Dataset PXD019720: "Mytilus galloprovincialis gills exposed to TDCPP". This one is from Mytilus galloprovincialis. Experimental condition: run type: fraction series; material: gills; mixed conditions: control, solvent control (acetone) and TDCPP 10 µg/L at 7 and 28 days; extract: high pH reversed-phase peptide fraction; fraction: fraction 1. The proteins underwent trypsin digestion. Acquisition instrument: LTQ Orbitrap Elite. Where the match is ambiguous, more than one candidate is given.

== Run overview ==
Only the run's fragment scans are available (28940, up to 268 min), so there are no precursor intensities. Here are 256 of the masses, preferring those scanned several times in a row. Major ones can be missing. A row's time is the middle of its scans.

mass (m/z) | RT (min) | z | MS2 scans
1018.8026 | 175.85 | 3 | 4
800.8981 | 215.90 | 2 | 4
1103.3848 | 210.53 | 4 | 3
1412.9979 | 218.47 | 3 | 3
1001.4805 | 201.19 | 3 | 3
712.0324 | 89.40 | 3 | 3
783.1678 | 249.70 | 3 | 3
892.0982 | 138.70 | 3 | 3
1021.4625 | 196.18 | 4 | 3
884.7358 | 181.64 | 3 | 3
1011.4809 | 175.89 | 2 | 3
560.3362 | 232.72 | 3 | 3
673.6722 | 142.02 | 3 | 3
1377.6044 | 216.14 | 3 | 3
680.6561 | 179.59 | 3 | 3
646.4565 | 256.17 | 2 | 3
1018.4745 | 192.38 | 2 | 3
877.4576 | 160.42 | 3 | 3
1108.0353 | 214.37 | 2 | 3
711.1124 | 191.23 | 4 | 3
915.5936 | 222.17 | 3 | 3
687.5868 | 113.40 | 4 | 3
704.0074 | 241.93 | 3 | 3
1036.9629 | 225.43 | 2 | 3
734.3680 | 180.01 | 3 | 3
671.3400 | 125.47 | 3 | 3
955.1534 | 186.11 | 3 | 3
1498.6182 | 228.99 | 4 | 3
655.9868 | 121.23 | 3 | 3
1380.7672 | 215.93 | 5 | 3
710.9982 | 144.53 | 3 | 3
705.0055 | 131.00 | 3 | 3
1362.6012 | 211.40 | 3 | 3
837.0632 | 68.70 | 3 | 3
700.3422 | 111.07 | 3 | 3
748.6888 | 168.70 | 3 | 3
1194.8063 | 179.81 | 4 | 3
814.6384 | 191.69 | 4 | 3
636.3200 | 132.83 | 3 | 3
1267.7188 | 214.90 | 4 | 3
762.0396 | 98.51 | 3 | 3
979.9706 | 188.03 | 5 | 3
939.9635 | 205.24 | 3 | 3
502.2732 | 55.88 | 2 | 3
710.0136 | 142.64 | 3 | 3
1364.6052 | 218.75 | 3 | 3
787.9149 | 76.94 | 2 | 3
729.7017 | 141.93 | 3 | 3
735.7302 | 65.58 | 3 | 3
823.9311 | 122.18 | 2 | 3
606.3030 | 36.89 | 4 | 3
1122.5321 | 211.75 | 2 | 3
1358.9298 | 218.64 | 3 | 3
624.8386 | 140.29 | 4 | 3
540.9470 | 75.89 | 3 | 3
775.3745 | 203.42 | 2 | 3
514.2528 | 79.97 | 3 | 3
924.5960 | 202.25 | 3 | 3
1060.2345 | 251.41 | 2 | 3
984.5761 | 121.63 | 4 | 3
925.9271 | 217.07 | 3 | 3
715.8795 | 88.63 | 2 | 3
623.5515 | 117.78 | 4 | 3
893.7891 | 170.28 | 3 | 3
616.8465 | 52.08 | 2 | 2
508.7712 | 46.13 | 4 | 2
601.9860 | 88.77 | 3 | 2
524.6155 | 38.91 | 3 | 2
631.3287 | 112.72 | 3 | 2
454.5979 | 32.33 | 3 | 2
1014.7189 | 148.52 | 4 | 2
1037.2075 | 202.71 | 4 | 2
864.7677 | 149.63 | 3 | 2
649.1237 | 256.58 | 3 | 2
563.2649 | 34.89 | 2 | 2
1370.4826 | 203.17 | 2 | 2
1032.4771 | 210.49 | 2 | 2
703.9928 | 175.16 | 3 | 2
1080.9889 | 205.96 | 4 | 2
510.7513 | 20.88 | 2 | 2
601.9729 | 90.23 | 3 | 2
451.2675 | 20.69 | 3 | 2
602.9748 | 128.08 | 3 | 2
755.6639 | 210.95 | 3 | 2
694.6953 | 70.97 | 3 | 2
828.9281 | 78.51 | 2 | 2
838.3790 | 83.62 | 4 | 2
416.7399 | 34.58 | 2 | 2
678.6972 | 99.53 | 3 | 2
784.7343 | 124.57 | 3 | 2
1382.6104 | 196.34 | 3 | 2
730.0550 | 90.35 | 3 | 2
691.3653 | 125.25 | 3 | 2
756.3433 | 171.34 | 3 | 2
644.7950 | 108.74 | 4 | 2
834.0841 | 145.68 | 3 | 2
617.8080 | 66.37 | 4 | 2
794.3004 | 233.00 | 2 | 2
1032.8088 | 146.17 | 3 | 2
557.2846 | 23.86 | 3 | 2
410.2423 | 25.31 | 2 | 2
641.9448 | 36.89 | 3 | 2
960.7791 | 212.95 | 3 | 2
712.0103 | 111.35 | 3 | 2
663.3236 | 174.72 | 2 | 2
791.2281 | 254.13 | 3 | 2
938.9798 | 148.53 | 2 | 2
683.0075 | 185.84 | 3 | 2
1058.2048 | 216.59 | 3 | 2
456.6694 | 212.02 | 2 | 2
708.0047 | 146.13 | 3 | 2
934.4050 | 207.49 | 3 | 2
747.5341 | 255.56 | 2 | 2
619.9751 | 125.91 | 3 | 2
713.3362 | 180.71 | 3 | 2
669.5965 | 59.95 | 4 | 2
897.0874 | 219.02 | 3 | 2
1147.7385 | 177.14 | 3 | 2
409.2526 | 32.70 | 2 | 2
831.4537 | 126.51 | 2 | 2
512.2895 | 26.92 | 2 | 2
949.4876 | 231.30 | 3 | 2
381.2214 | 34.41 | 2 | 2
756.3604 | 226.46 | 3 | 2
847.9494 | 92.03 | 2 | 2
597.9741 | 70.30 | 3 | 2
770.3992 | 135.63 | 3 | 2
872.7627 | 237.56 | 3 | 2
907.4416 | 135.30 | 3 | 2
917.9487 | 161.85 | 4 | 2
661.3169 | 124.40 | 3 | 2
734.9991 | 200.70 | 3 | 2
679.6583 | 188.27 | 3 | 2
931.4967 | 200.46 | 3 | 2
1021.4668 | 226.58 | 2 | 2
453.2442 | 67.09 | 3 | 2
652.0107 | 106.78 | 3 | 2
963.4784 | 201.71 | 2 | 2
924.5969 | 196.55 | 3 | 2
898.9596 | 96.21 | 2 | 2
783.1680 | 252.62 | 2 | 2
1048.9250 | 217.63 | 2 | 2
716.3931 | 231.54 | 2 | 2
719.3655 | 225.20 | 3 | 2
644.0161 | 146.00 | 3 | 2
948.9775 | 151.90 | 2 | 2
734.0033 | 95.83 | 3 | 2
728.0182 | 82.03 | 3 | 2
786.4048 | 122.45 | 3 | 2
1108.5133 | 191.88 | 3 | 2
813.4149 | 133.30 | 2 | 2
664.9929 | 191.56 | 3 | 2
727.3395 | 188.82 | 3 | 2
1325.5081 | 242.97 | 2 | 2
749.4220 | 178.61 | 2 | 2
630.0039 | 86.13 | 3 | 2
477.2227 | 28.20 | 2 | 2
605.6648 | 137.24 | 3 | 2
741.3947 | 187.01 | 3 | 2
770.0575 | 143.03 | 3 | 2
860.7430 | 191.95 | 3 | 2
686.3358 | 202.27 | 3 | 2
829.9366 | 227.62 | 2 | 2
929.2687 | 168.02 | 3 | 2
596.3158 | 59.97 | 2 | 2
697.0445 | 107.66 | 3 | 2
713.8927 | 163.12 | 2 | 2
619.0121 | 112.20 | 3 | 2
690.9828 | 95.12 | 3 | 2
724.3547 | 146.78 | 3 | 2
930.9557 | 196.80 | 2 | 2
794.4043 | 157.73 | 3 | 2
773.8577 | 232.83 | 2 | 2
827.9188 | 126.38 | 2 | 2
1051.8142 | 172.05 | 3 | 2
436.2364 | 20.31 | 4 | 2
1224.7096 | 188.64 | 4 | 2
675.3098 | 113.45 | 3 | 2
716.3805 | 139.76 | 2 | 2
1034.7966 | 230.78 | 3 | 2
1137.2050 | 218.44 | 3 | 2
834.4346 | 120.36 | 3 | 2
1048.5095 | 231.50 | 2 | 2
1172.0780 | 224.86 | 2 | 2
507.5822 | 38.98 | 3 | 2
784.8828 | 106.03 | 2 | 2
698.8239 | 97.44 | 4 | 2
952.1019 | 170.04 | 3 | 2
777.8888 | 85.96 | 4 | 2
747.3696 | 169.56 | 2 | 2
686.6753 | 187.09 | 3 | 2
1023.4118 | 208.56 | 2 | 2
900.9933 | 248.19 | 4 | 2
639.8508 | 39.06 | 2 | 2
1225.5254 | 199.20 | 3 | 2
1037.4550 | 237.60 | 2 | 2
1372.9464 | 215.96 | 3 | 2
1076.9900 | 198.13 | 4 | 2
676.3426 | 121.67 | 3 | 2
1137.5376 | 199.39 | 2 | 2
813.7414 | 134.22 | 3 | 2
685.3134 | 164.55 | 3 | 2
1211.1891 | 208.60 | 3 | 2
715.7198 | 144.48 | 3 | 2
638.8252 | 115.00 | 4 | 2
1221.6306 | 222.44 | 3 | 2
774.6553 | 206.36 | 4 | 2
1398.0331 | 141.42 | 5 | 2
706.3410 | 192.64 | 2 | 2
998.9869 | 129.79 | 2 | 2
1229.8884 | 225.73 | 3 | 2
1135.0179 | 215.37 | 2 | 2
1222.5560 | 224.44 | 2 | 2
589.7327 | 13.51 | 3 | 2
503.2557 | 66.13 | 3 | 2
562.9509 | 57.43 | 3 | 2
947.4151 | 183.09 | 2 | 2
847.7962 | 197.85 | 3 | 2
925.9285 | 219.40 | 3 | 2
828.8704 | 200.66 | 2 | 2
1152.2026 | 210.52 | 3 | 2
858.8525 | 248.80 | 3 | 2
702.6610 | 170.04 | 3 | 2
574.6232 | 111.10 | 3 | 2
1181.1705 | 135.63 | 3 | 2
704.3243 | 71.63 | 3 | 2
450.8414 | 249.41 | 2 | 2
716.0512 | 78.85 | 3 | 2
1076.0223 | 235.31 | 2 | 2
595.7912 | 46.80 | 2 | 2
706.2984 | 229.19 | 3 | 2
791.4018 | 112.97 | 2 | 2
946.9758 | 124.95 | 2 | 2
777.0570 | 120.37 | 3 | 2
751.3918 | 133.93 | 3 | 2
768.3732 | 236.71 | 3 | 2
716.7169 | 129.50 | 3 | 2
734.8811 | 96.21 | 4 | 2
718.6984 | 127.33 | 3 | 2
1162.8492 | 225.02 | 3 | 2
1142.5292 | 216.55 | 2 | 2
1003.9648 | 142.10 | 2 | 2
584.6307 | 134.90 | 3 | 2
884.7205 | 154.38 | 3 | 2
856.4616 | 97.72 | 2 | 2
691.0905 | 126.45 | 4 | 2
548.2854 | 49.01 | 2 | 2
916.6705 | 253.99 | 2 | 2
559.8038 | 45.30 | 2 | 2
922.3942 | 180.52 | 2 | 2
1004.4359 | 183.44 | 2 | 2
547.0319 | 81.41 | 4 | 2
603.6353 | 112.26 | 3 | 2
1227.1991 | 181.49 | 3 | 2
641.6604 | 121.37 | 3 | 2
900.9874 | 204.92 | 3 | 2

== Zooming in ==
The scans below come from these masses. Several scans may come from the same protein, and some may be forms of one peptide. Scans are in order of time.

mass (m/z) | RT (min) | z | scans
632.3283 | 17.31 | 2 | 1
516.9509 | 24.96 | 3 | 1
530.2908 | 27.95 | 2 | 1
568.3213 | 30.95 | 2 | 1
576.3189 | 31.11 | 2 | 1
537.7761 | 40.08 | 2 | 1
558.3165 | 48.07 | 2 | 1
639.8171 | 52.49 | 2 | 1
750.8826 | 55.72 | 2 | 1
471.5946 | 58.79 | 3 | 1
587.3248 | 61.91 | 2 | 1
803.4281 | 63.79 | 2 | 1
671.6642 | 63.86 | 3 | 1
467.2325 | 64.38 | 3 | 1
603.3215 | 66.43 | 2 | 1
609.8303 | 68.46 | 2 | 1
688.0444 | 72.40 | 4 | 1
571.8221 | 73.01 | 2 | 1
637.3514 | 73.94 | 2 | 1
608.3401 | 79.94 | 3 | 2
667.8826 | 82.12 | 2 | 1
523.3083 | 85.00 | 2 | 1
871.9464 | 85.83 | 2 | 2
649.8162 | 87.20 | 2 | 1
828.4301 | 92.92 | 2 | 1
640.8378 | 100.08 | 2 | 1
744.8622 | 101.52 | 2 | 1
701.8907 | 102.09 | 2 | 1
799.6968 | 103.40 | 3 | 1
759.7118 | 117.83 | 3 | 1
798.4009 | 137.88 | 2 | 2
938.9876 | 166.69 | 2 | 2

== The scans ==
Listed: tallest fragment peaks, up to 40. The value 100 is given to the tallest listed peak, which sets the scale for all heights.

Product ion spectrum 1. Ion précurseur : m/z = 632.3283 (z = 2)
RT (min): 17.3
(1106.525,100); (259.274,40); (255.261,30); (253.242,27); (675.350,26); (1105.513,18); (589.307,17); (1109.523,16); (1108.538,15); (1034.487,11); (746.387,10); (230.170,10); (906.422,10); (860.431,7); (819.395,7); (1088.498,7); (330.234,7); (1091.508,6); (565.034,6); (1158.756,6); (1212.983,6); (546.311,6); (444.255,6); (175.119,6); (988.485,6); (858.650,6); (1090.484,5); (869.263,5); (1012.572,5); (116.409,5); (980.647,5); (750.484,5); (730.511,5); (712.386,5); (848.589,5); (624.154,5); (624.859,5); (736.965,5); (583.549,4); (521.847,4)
Assigned peaks:
mz,ion
175.119,y1
230.170,tag ion
330.234,a1
546.311,b3
589.307,y5
675.350,b4
746.387,b5
819.395,y7
860.431,b6
906.422,y8
988.485,b7
Proposed peptide: (+229.16)-QSTEANQTR 99%
Source protein: Protein phosphatase 1 regulatory subunit 12B (MGAL_10B027054, A0A8B6GLS2)

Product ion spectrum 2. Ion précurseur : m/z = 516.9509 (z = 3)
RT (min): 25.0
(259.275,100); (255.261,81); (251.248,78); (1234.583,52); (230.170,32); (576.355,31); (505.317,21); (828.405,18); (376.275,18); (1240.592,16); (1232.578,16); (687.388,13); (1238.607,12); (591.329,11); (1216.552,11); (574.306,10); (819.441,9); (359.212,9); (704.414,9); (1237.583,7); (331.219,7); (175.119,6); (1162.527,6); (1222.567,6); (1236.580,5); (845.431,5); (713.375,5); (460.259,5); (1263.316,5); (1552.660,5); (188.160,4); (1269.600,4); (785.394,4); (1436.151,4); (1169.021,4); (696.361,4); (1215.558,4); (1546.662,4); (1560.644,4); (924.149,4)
Assigned peaks:
mz,ion
230.170,tag ion
331.219,a1
359.212,b1
376.275,y1
460.259,b2
505.317,y2
574.306,b3
576.355,y3
687.388,y4-NH3
704.414,y4
713.375,b4-NH3
819.441,y5
828.405,b5-NH3
845.431,b5
Proposed peptide: (+229.16)-ETNRDQAEK(+229.16) 99%
Source protein: KY-like immunoglobulin-like domain-containing protein (MGAL_10B000226, A0A8B6E6F7)

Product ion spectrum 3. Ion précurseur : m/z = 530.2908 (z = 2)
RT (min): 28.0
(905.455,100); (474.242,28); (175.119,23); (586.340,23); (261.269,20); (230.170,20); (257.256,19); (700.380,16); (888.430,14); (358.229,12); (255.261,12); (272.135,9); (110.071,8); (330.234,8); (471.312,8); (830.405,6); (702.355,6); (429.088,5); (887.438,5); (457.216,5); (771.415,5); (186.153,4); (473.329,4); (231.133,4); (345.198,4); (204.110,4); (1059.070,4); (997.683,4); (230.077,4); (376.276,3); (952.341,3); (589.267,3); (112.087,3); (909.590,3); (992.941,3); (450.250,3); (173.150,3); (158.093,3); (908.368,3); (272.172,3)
Assigned peaks:
mz,ion
112.087,imm(R-NH3)
158.093,y1-NH3
175.119,y1
230.170,tag ion
272.135,y2-NH3
330.234,a1
358.229,b1
457.216,y4-NH3
471.312,b2
474.242,y4
586.340,b3
589.267,y5
700.380,b4
702.355,y6
771.415,b5
Proposed peptide: (+229.16)-QIDNANR 85%
Source protein: Arachidonate 5-lipoxygenase (MGAL_10B029551, A0A8B6GX61)

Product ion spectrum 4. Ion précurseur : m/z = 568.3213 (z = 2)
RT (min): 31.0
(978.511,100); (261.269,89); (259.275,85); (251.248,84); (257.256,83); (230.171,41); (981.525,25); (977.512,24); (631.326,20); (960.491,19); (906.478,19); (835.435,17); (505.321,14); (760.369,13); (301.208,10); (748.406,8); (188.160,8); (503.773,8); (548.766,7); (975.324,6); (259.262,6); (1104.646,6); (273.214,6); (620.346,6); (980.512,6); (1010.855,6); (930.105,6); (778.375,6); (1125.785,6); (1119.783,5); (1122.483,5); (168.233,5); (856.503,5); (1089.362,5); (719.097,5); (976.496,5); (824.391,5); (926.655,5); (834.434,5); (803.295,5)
Assigned peaks:
mz,ion
230.171,tag ion
273.214,a1
301.208,b1
505.321,y2
620.346,y3
631.326,b5
748.406,y5
760.369,b6
835.435,y6
Proposed peptide: (+229.16)-ASAGDEK(+229.16) 90%
Source protein: EF-hand domain-containing protein (MGAL_10B006061, A0A8B6FWZ8)

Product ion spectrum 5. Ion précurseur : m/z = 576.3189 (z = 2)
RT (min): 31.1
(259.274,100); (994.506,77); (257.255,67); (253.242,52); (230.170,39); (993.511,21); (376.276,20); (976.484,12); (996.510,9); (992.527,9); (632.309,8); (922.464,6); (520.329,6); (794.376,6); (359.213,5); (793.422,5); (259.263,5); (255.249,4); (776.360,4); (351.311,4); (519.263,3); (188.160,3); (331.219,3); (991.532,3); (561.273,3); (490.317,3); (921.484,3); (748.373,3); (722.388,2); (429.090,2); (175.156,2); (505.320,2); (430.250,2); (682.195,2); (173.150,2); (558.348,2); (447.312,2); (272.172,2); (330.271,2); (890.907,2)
Assigned peaks:
mz,ion
230.170,tag ion
331.219,a1
359.213,b1
376.276,y1
430.250,b2
520.329,y3
632.309,b4
722.388,y5
776.360,b6
793.422,y6
Proposed peptide: (+229.16)-EASDGSK(+229.16) 90%
Source protein: Mab-21-like HhH/H2TH-like domain-containing protein (MGAL_10B084302, A0A8B6CEX7)

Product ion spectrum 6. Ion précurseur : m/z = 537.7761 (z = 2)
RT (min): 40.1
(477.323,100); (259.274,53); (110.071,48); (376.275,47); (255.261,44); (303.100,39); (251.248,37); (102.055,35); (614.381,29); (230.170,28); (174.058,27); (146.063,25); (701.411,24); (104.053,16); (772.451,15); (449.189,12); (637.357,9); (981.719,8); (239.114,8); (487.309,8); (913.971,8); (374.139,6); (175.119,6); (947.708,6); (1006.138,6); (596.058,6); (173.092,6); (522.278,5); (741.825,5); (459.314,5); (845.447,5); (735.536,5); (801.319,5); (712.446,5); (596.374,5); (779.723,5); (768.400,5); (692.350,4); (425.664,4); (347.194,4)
Assigned peaks:
mz,ion
102.055,imm(E)
104.053,imm(M)
110.071,imm(H)
146.063,a1
174.058,b1
230.170,tag ion
239.114,int HT
303.100,b2
374.139,b3
376.275,y1
459.314,y2-H2O
477.323,y2
596.374,y3-H2O
614.381,y3
701.411,y4
772.451,y5
Proposed peptide: (+42.01)-MEASHTK(+229.16) 99%
Source protein: Calcium-transporting ATPase (MGAL_10B034809, A0A8B6G4H0)

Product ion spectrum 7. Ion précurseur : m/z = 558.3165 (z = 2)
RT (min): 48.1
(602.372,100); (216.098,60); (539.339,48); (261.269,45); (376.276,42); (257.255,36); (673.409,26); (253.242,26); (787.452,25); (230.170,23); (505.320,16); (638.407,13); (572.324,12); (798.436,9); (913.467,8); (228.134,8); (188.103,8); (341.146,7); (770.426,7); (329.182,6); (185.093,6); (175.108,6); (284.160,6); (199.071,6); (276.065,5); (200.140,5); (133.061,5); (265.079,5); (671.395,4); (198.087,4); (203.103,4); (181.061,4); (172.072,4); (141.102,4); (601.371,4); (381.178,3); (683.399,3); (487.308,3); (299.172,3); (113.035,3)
Assigned peaks:
mz,ion
188.103,a2
198.087,b2-H2O
199.071,b2-NH3
200.140,int NI-CO
216.098,b2
228.134,int NI
230.170,tag ion
299.172,int INA
329.182,b3
376.276,y1
487.308,y2-H2O
505.320,y2
602.372,y3
673.409,y4
770.426,y5-NH3
787.452,y5
Proposed peptide: TNINAPEK(+229.16) 99%
Source protein: EF-hand domain-containing protein (MGAL_10B048345, A0A8B6EG16)

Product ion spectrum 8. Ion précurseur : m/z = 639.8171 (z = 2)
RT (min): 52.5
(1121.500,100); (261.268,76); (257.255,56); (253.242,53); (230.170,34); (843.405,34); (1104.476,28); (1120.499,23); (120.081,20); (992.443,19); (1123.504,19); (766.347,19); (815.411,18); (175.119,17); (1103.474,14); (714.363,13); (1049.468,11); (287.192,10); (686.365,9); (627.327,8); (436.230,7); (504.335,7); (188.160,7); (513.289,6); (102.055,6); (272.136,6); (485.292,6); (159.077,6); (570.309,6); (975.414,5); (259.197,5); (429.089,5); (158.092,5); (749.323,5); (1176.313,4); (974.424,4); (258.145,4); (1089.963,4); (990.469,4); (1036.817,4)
Assigned peaks:
mz,ion
102.055,imm(E)
120.081,imm(F)
158.092,y1-NH3
175.119,y1
230.170,tag ion
259.197,a1
272.136,y2-NH3
287.192,b1
436.230,y3
485.292,a3
513.289,b3
570.309,b4
627.327,b5
686.365,a6
714.363,b6
749.323,y7-NH3
766.347,y7
815.411,a7
843.405,b7
974.424,y9-H2O
975.414,y9-NH3
990.469,b8
992.443,y9
Proposed peptide: (+229.16)-GPEGGSEFNR 99%
Source protein: Syntaxin-7 (MGAL_10B058403, A0A8B6EA65)

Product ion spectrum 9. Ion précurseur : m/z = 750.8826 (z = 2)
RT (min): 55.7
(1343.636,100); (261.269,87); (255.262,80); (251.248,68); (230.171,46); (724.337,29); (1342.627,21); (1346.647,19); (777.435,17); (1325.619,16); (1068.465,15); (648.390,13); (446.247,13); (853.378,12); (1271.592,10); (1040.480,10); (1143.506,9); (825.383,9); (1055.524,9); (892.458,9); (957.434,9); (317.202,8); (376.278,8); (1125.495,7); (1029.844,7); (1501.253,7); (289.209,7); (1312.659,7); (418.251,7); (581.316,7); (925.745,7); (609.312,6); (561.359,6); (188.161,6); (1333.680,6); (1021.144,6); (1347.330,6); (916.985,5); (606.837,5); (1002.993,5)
Assigned peaks:
mz,ion
230.171,tag ion
289.209,a1
317.202,b1
376.278,y1
418.251,a2
446.247,b2
561.359,y3
581.316,a3
609.312,b3
648.390,y4
724.337,b4
777.435,y5
825.383,a5
853.378,b5
892.458,y6
1040.480,a7
1055.524,y7
1068.465,b7
1125.495,b8
Proposed peptide: (+229.16)-SEYDESQGK(+229.16) 99%
Source protein: Uncharacterized protein (MGAL_10B024340, A0A8B6GD71)

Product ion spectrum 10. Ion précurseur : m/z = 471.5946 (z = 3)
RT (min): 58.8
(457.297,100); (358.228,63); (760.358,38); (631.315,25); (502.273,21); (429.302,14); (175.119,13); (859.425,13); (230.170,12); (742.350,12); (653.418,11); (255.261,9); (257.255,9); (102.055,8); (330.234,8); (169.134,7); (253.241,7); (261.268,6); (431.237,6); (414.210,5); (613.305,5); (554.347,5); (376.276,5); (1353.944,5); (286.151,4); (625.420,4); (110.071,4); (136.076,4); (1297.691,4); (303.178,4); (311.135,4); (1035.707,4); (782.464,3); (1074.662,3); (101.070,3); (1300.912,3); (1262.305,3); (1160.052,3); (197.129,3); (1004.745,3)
Assigned peaks:
mz,ion
101.070,imm(Q)
102.055,imm(E)
169.134,int VP-CO
175.119,y1
197.129,int VP
230.170,tag ion
286.151,y2-NH3
303.178,y2
330.234,a1
358.228,b1
414.210,y3-NH3
429.302,a2
431.237,y3
457.297,b2
502.273,y4
554.347,b3
613.305,y5-H2O
625.420,a4
631.315,y5
653.418,b4
742.350,y6-H2O
760.358,y6
782.464,b5
859.425,y7
Proposed peptide: (+229.16)-QVPVEEAQQR 99%
Source protein: small monomeric GTPase (MGAL_10B004323, A0A8B6BKG8)

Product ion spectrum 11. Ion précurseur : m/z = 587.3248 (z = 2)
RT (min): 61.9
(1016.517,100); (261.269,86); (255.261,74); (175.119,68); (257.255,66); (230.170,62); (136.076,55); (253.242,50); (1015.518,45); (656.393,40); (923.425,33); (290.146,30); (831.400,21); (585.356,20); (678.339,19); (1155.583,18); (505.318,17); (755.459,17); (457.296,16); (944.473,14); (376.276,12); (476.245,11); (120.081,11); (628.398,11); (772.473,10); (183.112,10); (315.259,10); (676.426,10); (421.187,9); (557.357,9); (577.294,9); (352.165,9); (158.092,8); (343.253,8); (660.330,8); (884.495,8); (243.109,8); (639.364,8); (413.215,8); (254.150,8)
Assigned peaks:
mz,ion
158.092,y1-NH3
175.119,y1
230.170,tag ion
290.146,y2
315.259,a1
343.253,b1
413.215,int NQAV
457.296,b2
557.357,a3
585.356,b3
628.398,a4
639.364,b4-NH3
656.393,b4
755.459,b5
831.400,y7
884.495,b6
Proposed peptide: (+229.16)-LNQAVEDR 95%
Source protein: KY-like immunoglobulin-like domain-containing protein (MGAL_10B000226, A0A8B6E6F7)

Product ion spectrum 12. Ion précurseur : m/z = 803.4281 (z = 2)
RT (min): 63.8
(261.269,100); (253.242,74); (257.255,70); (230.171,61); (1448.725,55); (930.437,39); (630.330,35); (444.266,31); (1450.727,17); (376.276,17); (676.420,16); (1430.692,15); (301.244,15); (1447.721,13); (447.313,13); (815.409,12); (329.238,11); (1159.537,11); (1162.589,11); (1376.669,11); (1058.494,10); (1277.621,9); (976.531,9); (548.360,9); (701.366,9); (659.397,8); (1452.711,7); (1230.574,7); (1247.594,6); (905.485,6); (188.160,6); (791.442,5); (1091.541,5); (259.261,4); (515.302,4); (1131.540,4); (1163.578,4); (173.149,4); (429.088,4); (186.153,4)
Assigned peaks:
mz,ion
230.171,tag ion
301.244,a1
329.238,b1
376.276,y1
444.266,b2
447.313,y2
515.302,b3
548.360,y3
630.330,b4
659.397,y4-NH3
676.420,y4
701.366,b5
791.442,y5
815.409,b6
905.485,y6
930.437,b7
976.531,y7
1058.494,b8
1131.540,a9
1159.537,b9
1162.589,y9
1230.574,b10
1277.621,y10
Proposed peptide: (+229.16)-VDADANDQTAK(+229.16) 99%
Source protein: Heat shock protein 90kDa beta (MGAL_10B072105, A0A8B6BR27)

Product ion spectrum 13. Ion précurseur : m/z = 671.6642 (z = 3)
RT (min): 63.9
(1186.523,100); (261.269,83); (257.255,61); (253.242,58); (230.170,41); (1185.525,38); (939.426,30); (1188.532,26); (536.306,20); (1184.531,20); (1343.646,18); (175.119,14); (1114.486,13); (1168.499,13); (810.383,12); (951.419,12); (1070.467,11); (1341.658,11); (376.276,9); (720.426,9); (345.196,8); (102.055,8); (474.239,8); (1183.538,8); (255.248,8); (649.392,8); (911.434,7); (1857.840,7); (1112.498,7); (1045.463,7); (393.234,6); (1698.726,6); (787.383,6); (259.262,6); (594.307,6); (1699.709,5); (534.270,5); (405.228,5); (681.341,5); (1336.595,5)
Assigned peaks:
mz,ion
102.055,imm(E)
230.170,tag ion
345.196,b4++
376.276,y1
536.306,y2
649.392,y3
720.426,y4
787.383,b5-NH3
1045.463,b7-NH3
Proposed peptide: (+229.16)-ESSRDEEC(+57.02)AAIC(+57.02)K(+229.16) 90%
Source protein: Cadherin-like beta-sandwich-like domain-containing protein (MGAL_10B076900, A0A8B6DQ01)

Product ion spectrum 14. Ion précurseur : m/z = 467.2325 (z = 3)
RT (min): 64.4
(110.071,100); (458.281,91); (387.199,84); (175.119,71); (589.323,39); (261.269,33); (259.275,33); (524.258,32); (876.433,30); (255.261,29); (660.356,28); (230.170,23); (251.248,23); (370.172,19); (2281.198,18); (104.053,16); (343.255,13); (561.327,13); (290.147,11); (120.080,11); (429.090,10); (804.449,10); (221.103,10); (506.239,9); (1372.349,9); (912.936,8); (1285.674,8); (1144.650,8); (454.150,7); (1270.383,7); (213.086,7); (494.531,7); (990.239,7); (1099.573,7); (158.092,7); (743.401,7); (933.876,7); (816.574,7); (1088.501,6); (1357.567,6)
Assigned peaks:
mz,ion
104.053,imm(M)
110.071,imm(H)
158.092,y1-NH3
175.119,y1
213.086,int PD
230.170,tag ion
290.147,y2
343.255,b1
370.172,y3-NH3
387.199,y3
458.281,b2
524.258,y4
561.327,a3
589.323,b3
660.356,b4
743.401,b5-H2O
876.433,b6
Proposed peptide: (+229.16)-IDMATDHPDR 99%
Source protein: Uncharacterized protein (MGAL_10B022556, A0A8B6GDC8)

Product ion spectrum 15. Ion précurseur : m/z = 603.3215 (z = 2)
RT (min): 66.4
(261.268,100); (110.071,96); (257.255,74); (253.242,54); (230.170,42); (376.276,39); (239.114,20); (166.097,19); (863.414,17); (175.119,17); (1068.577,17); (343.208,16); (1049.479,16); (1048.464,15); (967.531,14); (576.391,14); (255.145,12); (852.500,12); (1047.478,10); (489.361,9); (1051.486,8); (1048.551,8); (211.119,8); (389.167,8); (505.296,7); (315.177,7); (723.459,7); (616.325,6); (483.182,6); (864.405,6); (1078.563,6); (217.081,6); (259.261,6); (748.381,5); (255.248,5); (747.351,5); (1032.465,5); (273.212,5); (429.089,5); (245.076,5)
Assigned peaks:
mz,ion
110.071,imm(H)
211.119,a2
230.170,tag ion
239.114,b2
376.276,y1
483.182,b4
489.361,y2
576.391,y3
723.459,y4
852.500,y5
967.531,y6
1068.577,y7
Proposed peptide: HTDEFSIK(+229.16) 99%
Source protein: Heat shock protein 90kDa beta (MGAL_10B072105, A0A8B6BR27)

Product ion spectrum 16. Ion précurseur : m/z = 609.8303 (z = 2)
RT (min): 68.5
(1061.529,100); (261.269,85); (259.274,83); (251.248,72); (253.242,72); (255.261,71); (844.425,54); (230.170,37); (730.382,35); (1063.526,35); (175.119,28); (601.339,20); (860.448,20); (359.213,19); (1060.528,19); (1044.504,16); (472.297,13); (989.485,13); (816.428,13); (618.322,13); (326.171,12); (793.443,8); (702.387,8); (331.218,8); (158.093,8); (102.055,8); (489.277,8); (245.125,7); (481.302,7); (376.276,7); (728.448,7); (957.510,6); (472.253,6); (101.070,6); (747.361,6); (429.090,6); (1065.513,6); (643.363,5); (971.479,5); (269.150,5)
Assigned peaks:
mz,ion
102.055,imm(E)
158.093,y1-NH3
175.119,y1
230.170,tag ion
245.125,y2-NH3
331.218,a1
359.213,b1
472.253,y4-NH3
472.297,b2
489.277,y4
601.339,b3
618.322,y5
702.387,a4
730.382,b4
747.361,y6
816.428,a5
844.425,b5
860.448,y7
957.510,b6
Proposed peptide: (+229.16)-EIEENISR 99%
Source protein: Tektin (MGAL_10B025588, A0A8B6GPN2)

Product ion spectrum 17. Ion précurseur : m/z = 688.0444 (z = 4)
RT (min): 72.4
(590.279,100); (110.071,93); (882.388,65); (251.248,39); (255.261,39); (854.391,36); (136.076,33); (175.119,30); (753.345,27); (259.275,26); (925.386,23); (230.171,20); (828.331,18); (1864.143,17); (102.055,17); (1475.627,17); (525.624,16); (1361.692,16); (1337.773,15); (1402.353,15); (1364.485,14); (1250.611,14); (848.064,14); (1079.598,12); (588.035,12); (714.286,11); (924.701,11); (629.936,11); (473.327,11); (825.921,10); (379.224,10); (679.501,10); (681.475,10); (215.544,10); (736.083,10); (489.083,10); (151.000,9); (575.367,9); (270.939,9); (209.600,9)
Assigned peaks:
mz,ion
102.055,imm(E)
110.071,imm(H)
136.076,imm(Y)
175.119,y1
230.171,tag ion
590.279,b3
714.286,y5
753.345,b4
828.331,y6
854.391,a5
882.388,b5
925.386,y7
Proposed peptide: (+229.16)-NMDYEHQDQDRYPNC(+57.02)TYDR 90%
Source protein: Uncharacterized protein (MGAL_10B022556, A0A8B6GDC8)

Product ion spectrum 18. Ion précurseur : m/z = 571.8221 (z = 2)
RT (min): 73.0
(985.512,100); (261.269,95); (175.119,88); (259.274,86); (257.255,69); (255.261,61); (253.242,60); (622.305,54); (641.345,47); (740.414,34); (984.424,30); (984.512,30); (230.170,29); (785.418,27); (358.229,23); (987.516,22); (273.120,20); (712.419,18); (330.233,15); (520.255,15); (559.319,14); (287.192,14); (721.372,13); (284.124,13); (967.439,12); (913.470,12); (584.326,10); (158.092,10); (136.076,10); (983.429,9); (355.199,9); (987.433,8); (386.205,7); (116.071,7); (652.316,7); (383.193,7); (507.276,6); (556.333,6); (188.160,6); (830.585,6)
Assigned peaks:
mz,ion
158.092,y1-NH3
175.119,y1
230.170,tag ion
273.120,y2-NH3
284.124,int PEG
287.192,b1
330.233,a2
358.229,b2
383.193,int PEGV
386.205,y3-NH3
556.333,a4
559.319,y5
584.326,b4
641.345,b5
712.419,a6
740.414,b6
785.418,y7
Proposed peptide: (+229.16)-GAPEGVLDR 99%
Source protein: Calcium-transporting ATPase (MGAL_10B034809, A0A8B6G4H0)

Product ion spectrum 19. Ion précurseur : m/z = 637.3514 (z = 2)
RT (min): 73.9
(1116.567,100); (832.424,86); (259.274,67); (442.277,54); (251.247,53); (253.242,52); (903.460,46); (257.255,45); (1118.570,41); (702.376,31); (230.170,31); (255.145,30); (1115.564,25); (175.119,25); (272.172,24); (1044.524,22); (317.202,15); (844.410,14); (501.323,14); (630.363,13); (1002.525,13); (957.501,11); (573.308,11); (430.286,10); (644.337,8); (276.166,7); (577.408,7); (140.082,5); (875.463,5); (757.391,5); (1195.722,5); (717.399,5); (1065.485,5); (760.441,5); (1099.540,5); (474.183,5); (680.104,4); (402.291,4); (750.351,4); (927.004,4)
Assigned peaks:
mz,ion
175.119,y1
230.170,tag ion
255.145,y2-NH3
272.172,y2
317.202,b1
402.291,a2
430.286,b2
442.277,y4
501.323,b3
630.363,b4
644.337,y6
717.399,b5
832.424,b6
844.410,y8
875.463,a7
903.460,b7
957.501,y9
1002.525,b8
Proposed peptide: (+229.16)-SIAESDAVPR 99%
Source protein: Calponin-homology (CH) domain-containing protein (MGAL_10B066555, A0A8B6CH27)

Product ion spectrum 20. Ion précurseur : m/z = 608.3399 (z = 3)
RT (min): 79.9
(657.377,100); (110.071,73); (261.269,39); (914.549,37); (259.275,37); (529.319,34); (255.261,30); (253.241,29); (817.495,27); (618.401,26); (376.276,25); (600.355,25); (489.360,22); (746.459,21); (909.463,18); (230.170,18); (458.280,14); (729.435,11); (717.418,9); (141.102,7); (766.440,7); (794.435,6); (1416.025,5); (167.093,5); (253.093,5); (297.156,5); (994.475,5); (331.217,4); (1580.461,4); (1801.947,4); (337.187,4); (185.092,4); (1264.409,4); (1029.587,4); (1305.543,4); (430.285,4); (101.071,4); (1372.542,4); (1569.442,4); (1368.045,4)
Assigned peaks:
mz,ion
101.071,imm(Q)
110.071,imm(H)
230.170,tag ion
253.093,int HD
297.156,int PAQ
331.217,a1
376.276,y1
430.285,a2
458.280,b2
489.360,y2
529.319,b3
600.355,b4
618.401,y3
657.377,b5
729.435,y4-NH3
746.459,y4
766.440,a6
794.435,b6
817.495,y5
909.463,b7
914.549,y6
Proposed peptide: (+229.16)-EVAAGHDPAQELK(+229.16) 99%
Source protein: Ig-like domain-containing protein (MGAL_10B015536, A0A8B6GLX4)

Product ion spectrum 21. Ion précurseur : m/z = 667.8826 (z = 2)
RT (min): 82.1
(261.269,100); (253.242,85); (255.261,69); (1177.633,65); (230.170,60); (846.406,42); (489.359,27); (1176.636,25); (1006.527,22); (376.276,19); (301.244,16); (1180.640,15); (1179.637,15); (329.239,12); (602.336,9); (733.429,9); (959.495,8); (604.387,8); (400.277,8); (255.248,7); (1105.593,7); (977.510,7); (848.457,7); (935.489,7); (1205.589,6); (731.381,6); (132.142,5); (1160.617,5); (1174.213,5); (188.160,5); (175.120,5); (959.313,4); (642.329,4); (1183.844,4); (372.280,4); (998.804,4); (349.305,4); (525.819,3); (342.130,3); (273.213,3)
Assigned peaks:
mz,ion
230.170,tag ion
301.244,a1
329.239,b1
372.280,a2
376.276,y1
400.277,b2
489.359,y2
602.336,b4
604.387,y3
731.381,b5
733.429,y4
846.406,b6
848.457,y5
935.489,y6
959.495,b7
1006.527,y7
Proposed peptide: (+229.16)-VASDEDLK(+229.16) 99%
Source protein: Sorting nexin (MGAL_10B049361, A0A8B6E5I6)

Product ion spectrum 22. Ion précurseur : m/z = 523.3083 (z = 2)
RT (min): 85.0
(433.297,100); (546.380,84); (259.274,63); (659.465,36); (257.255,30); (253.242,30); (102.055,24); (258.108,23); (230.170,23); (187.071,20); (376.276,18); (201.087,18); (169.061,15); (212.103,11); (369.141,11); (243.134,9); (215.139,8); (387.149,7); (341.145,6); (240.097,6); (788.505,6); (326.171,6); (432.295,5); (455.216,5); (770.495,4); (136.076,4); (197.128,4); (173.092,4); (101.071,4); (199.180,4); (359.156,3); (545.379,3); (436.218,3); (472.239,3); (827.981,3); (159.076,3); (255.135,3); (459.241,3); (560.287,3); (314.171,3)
Assigned peaks:
mz,ion
102.055,a1
159.076,a2
169.061,b2-H2O
173.092,int AE-CO
187.071,b2
201.087,int AE
215.139,int EL-CO
230.170,tag ion
240.097,b3-H2O
243.134,int EL
258.108,b3
314.171,int AEL
359.156,a4
369.141,b4-H2O
376.276,y1
387.149,b4
433.297,y2
546.380,y3
659.465,y4
770.495,y5-H2O
788.505,y5
Proposed peptide: EGAELLGK(+229.16) 99%
Source protein: a variant or close relative of Uncharacterized protein (MGAL_10B086790, A0A8B6C5U0)

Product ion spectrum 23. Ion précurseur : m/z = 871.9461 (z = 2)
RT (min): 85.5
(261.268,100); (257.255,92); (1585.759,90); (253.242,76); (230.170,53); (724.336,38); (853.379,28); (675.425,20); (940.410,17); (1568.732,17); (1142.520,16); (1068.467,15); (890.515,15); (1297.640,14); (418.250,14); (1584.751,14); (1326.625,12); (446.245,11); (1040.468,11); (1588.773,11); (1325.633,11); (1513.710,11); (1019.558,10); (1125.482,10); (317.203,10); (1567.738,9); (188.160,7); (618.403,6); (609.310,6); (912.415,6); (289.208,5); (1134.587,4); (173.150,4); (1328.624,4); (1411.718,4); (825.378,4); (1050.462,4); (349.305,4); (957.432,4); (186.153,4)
Against scan 9, the neutral mass is about 242.13 Da heavier. The peaks in common include scan 9's b1, b2, b3, b4, b5, b7 and b8. Shifted by that mass: scan 9's y1 to 618.403 (y3 here), y4 to 890.515 (y6 here), y5 to 1019.558 (y7 here), y6 to 1134.587 (y8 here), y7 to 1297.640 (y9 here).
Assigned peaks:
mz,ion
230.170,tag ion
289.208,a1
317.203,b1
418.250,a2
446.245,b2
609.310,b3
618.403,y3
675.425,y4
724.336,b4
825.378,a5
853.379,b5
890.515,y6
912.415,a6
940.410,b6
1019.558,y7
1040.468,a7
1050.462,b7-H2O
1068.467,b7
1125.482,b8
1134.587,y8
1297.640,y9
Proposed peptide: (+229.16)-SEYDESQGK(+229.16)LE 99%
Source protein: Uncharacterized protein (MGAL_10B024340, A0A8B6GD71)

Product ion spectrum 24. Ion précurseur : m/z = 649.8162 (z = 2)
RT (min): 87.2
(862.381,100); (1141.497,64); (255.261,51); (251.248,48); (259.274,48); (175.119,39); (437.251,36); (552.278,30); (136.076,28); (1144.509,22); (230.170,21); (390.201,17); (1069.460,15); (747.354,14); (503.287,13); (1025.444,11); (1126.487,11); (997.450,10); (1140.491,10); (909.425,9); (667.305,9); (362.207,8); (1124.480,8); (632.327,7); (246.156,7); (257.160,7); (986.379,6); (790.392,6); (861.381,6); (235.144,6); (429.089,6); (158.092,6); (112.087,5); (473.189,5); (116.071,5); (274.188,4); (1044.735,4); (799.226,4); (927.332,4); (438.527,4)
Assigned peaks:
mz,ion
112.087,imm(R-NH3)
136.076,imm(Y)
158.092,y1-NH3
175.119,y1
230.170,tag ion
257.160,y2-NH3
274.188,y2
362.207,a1
390.201,b1
437.251,y3
473.189,int LEDD
503.287,b2
552.278,y4
632.327,b3
667.305,y5
747.354,b4
862.381,b5
909.425,y7
997.450,a6
1025.444,b6
Proposed peptide: (+229.16)-C(+57.02)LEDDYVR 99%
Source protein: KY-like immunoglobulin-like domain-containing protein (MGAL_10B000226, A0A8B6E6F7)

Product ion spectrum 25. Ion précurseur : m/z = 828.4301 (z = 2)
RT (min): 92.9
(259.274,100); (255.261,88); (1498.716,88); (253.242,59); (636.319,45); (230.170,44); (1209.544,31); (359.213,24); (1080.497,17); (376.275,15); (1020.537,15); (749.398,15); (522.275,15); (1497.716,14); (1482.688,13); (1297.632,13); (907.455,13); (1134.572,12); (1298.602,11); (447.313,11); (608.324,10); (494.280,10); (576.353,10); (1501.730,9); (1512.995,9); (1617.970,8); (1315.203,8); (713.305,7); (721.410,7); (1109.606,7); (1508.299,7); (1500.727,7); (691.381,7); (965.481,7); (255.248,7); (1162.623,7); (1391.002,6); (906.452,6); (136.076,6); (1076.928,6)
Assigned peaks:
mz,ion
136.076,imm(Y)
230.170,tag ion
359.213,b1
376.275,y1
447.313,y2
494.280,a2
522.275,b2
576.353,y3
608.324,a3
636.319,b3
691.381,y4
721.410,a4
749.398,b4
907.455,y6
965.481,b6
1020.537,y7
1080.497,b7
1134.572,y8
1209.544,b8
1297.632,y9
Proposed peptide: (+229.16)-EYNLSEDEAK(+229.16) 99%
Source protein: EF-hand domain-containing protein (MGAL_10B006061, A0A8B6FWZ8)

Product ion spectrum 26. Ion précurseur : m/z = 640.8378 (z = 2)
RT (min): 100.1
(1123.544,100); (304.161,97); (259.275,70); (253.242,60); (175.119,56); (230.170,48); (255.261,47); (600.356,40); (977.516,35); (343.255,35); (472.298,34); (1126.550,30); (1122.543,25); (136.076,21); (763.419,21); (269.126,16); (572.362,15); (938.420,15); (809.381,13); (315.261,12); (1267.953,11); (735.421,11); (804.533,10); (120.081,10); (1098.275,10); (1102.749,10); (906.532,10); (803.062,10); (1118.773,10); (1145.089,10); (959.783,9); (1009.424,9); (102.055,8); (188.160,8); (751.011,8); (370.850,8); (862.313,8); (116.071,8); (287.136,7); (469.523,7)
Assigned peaks:
mz,ion
102.055,imm(E)
136.076,imm(Y)
175.119,y1
230.170,tag ion
287.136,y2-NH3
304.161,y2
315.261,a1
343.255,b1
472.298,b2
572.362,a3
600.356,b3
735.421,a4
763.419,b4
809.381,y6
938.420,y7
977.516,b6
Proposed peptide: (+229.16)-LEQYVDER 99%
Source protein: Intraflagellar transport protein 172 (MGAL_10B000376, A0A8B6GRL5)

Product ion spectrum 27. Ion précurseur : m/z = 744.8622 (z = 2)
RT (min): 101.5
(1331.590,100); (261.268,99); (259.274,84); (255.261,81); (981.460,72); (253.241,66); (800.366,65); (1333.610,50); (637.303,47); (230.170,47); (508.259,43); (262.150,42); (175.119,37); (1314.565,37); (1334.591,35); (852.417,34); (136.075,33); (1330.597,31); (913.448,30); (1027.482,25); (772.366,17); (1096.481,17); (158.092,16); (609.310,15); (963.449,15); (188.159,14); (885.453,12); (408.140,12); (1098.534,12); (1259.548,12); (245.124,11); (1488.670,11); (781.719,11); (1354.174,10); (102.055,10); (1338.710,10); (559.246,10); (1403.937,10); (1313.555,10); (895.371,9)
Assigned peaks:
mz,ion
102.055,imm(E)
136.075,imm(Y)
158.092,y1-NH3
175.119,y1
230.170,tag ion
245.124,y2-NH3
262.150,y2
408.140,int DEY
508.259,b2
559.246,y5-NH3
609.310,a3
637.303,b3
772.366,a4
800.366,b4
852.417,y7
885.453,a5
913.448,b5
963.449,y8-H2O
981.460,y8
1027.482,b6
1096.481,y9
1098.534,b7
Proposed peptide: (+229.16)-YDEYLNAESR 99%
Source protein: Septin 7 (MGAL_10B012631, A0A8B6EAT0)

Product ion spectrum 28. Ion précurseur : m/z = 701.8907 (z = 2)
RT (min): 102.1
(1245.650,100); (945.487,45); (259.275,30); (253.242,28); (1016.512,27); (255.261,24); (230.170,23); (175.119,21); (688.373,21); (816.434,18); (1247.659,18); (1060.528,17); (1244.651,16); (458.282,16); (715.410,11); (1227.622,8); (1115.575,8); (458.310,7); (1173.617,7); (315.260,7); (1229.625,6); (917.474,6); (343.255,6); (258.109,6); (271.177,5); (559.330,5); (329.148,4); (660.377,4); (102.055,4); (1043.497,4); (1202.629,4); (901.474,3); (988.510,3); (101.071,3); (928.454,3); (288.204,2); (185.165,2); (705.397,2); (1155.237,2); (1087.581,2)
Assigned peaks:
mz,ion
101.071,imm(Q)
102.055,imm(E)
175.119,y1
230.170,tag ion
258.109,int EQ
271.177,y2-NH3
288.204,y2
315.260,a1
329.148,int QEA
343.255,b1
458.282,b2
458.310,y4
559.330,b3
660.377,a4
688.373,b4
715.410,y6
816.434,b5
928.454,b6-NH3
988.510,a7
1016.512,b7
1043.497,y9-NH3
1060.528,y9
1087.581,a8
1115.575,b8
Proposed peptide: (+229.16)-LDTEQEAVLR 99%
Source protein: EF-hand domain-containing protein (MGAL_10B048345, A0A8B6EG16)

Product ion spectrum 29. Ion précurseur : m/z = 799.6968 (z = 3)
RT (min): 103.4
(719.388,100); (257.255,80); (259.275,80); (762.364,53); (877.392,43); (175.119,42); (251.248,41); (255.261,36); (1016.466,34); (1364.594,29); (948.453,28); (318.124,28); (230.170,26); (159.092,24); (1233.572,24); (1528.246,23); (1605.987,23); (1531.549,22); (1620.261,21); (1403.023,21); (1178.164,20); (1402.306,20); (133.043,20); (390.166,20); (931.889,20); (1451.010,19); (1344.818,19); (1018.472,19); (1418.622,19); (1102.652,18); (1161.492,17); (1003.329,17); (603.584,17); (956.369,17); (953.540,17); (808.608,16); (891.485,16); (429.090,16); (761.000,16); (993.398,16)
Assigned peaks:
mz,ion
133.043,imm(C(cam))
159.092,imm(W)
175.119,y1
230.170,tag ion
318.124,y2-NH3
719.388,y6
762.364,b5
877.392,b6
948.453,y8
1016.466,b7-NH3
1161.492,y10-NH3
1364.594,y11
Proposed peptide: (+229.16)-GTVC(+57.02)DDRWDDNDATVIC(+57.02)R 90%
Source protein: Neurotrypsin (MGAL_10B004920, A0A8B6GBY5)

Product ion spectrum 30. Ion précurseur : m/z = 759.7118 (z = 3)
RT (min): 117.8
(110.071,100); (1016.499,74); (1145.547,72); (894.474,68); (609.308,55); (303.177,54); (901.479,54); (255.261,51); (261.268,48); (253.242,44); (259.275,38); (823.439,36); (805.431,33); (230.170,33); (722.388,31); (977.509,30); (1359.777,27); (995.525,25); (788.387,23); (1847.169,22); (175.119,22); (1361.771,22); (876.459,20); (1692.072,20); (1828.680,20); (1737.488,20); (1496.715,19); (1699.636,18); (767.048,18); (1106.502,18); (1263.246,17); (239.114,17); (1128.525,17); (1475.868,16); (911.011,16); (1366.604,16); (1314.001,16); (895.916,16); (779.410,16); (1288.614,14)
Assigned peaks:
mz,ion
110.071,imm(H)
175.119,y1
230.170,tag ion
239.114,int TH
303.177,y2
609.308,b3
722.388,b4
788.387,y6
805.431,b5-H2O
823.439,b5
876.459,b6-H2O
894.474,b6
901.479,y7
977.509,b7-H2O
995.525,b7
1016.499,y8
1128.525,y9-NH3
1145.547,y9
Proposed peptide: (+229.16)-YDTLTATHEDLLEQDQR 99%
Source protein: DUF4200 domain-containing protein (MGAL_10B065704, A0A8B6HP77)

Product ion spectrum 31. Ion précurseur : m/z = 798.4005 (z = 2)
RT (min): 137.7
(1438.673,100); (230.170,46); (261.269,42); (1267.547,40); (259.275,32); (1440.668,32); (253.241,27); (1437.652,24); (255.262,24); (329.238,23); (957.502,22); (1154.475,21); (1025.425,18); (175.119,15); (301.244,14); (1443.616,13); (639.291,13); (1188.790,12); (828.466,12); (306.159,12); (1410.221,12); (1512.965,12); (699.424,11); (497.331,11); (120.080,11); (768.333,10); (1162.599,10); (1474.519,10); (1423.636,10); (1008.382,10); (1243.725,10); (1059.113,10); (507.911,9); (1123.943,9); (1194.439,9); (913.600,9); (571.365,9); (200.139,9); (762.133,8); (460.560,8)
Assigned peaks:
mz,ion
120.080,imm(F)
175.119,y1
230.170,tag ion
301.244,a1
306.159,y2
329.238,b1
571.365,b3
639.291,y5
699.424,b5
768.333,y6
828.466,b6
957.502,b7
1025.425,y9
1154.475,y10
Proposed peptide: (+229.16)-VLEAGEEFGEMR 99%
Source protein: DUF4200 domain-containing protein (MGAL_10B065704, A0A8B6HP77)

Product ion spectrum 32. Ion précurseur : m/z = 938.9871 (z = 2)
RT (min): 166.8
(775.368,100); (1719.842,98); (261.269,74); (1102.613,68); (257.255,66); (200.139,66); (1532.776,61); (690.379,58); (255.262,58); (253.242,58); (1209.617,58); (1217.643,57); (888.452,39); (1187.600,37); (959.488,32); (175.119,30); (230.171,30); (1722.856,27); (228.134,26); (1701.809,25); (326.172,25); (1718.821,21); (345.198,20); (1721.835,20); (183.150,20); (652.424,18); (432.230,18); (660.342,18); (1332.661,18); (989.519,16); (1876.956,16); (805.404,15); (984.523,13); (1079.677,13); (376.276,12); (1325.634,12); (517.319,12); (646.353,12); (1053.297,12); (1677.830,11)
Assigned peaks:
mz,ion
175.119,y1
230.171,tag ion
345.198,b1
432.230,b2
517.319,a3
660.342,b4
690.379,y6
775.368,b5
805.404,y7
888.452,b6
959.488,b7
989.519,y9
1102.613,y10
1187.600,b9
1217.643,y11
1332.661,y12
1532.776,y14
Proposed peptide: (+229.16)-DSLDDLALDTTLAER 99%
Source protein: Uncharacterized protein (MGAL_10B077145, A0A8B6GH77)

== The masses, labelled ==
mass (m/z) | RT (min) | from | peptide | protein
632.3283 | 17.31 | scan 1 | (+229.16)-QSTEANQTR | Protein phosphatase 1 regulatory subunit 12B (A0A8B6GLS2)
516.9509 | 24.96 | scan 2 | (+229.16)-ETNRDQAEK(+229.16) | KY-like immunoglobulin-like domain-containing protein (A0A8B6E6F7)
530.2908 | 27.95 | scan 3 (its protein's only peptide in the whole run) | (+229.16)-QIDNANR | Arachidonate 5-lipoxygenase (A0A8B6GX61) (rests on one peptide)
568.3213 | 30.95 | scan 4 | (+229.16)-ASAGDEK(+229.16) | EF-hand domain-containing protein (A0A8B6FWZ8)
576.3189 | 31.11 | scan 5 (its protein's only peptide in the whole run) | (+229.16)-EASDGSK(+229.16) | Mab-21-like HhH/H2TH-like domain-containing protein (A0A8B6CEX7) (rests on one peptide)
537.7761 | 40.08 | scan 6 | (+42.01)-MEASHTK(+229.16) | Calcium-transporting ATPase (A0A8B6G4H0)
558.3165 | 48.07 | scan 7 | TNINAPEK(+229.16) | EF-hand domain-containing protein (A0A8B6EG16)
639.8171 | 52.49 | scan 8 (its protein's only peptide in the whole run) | (+229.16)-GPEGGSEFNR | Syntaxin-7 (A0A8B6EA65) (rests on one peptide)
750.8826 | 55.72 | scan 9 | (+229.16)-SEYDESQGK(+229.16) | Uncharacterized protein (A0A8B6GD71)
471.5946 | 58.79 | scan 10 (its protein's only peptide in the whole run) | (+229.16)-QVPVEEAQQR | small monomeric GTPase (A0A8B6BKG8) (rests on one peptide)
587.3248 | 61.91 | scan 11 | (+229.16)-LNQAVEDR | KY-like immunoglobulin-like domain-containing protein (A0A8B6E6F7)
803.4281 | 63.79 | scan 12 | (+229.16)-VDADANDQTAK(+229.16) | Heat shock protein 90kDa beta (A0A8B6BR27)
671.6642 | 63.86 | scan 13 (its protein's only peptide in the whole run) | (+229.16)-ESSRDEEC(+57.02)AAIC(+57.02)K(+229.16) | Cadherin-like beta-sandwich-like domain-containing protein (A0A8B6DQ01) (rests on one peptide)
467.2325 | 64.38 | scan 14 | (+229.16)-IDMATDHPDR | Uncharacterized protein (A0A8B6GDC8)
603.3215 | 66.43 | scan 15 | HTDEFSIK(+229.16) | Heat shock protein 90kDa beta (A0A8B6BR27)
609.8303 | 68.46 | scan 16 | (+229.16)-EIEENISR | Tektin (A0A8B6GPN2)
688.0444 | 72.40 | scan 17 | (+229.16)-NMDYEHQDQDRYPNC(+57.02)TYDR | Uncharacterized protein (A0A8B6GDC8)
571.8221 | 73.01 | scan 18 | (+229.16)-GAPEGVLDR | Calcium-transporting ATPase (A0A8B6G4H0)
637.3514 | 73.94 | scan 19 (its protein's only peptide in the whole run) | (+229.16)-SIAESDAVPR | Calponin-homology (CH) domain-containing protein (A0A8B6CH27) (rests on one peptide)
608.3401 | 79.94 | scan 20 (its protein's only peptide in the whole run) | (+229.16)-EVAAGHDPAQELK(+229.16) | Ig-like domain-containing protein (A0A8B6GLX4) (rests on one peptide)
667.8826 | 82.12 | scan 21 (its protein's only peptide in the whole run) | (+229.16)-VASDEDLK(+229.16) | Sorting nexin (A0A8B6E5I6) (rests on one peptide)
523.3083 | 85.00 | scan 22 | EGAELLGK(+229.16) | a variant or close relative of Uncharacterized protein (A0A8B6C5U0)
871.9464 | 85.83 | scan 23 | (+229.16)-SEYDESQGK(+229.16)LE | Uncharacterized protein (A0A8B6GD71)
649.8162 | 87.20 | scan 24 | (+229.16)-C(+57.02)LEDDYVR | KY-like immunoglobulin-like domain-containing protein (A0A8B6E6F7)
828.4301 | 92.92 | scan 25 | (+229.16)-EYNLSEDEAK(+229.16) | EF-hand domain-containing protein (A0A8B6FWZ8)
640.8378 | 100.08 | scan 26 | (+229.16)-LEQYVDER | Intraflagellar transport protein 172 (A0A8B6GRL5)
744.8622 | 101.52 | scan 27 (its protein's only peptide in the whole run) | (+229.16)-YDEYLNAESR | Septin 7 (A0A8B6EAT0) (rests on one peptide)
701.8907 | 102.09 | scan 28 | (+229.16)-LDTEQEAVLR | EF-hand domain-containing protein (A0A8B6EG16)
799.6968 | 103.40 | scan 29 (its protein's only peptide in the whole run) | (+229.16)-GTVC(+57.02)DDRWDDNDATVIC(+57.02)R | Neurotrypsin (A0A8B6GBY5) (rests on one peptide)
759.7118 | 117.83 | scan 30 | (+229.16)-YDTLTATHEDLLEQDQR | DUF4200 domain-containing protein (A0A8B6HP77)
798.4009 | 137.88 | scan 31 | (+229.16)-VLEAGEEFGEMR | DUF4200 domain-containing protein (A0A8B6HP77)
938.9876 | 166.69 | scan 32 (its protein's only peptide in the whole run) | (+229.16)-DSLDDLALDTTLAER | Uncharacterized protein (A0A8B6GH77) (rests on one peptide)

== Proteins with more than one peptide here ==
- Scans 2, 11 and 24: 3 peptides of KY-like immunoglobulin-like domain-containing protein (MGAL_10B000226, A0A8B6E6F7). These scans cover residues 135-142, 758-766 and 811-818 of its 1090 residues.
- Scans 4 and 25: 2 peptides of EF-hand domain-containing protein (MGAL_10B006061, A0A8B6FWZ8). These scans cover residues 277-286 and 365-371 of its 390 residues.
- Scans 6 and 18: 2 peptides of Calcium-transporting ATPase (MGAL_10B034809, A0A8B6G4H0). These scans cover residues 1-7 and 516-524 of its 998 residues.
- Scans 7 and 28: 2 peptides of EF-hand domain-containing protein (MGAL_10B048345, A0A8B6EG16). These scans cover residues 57-66 and 459-466 of its 927 residues.
- Scans 9 and 23: 2 peptides of Uncharacterized protein (MGAL_10B024340, A0A8B6GD71). These scans cover residues 112-122 of its 123 residues.
- Scans 12 and 15: 2 peptides of Heat shock protein 90kDa beta (MGAL_10B072105, A0A8B6BR27). These scans cover residues 132-139 and 709-719 of its 1209 residues.
- Scans 14 and 17: 2 peptides of Uncharacterized protein (MGAL_10B022556, A0A8B6GDC8). These scans cover residues 47-65 and 113-122 of its 142 residues.
- Scans 30 and 31: 2 peptides of DUF4200 domain-containing protein (MGAL_10B065704, A0A8B6HP77). These scans cover residues 150-161 and 167-183 of its 338 residues.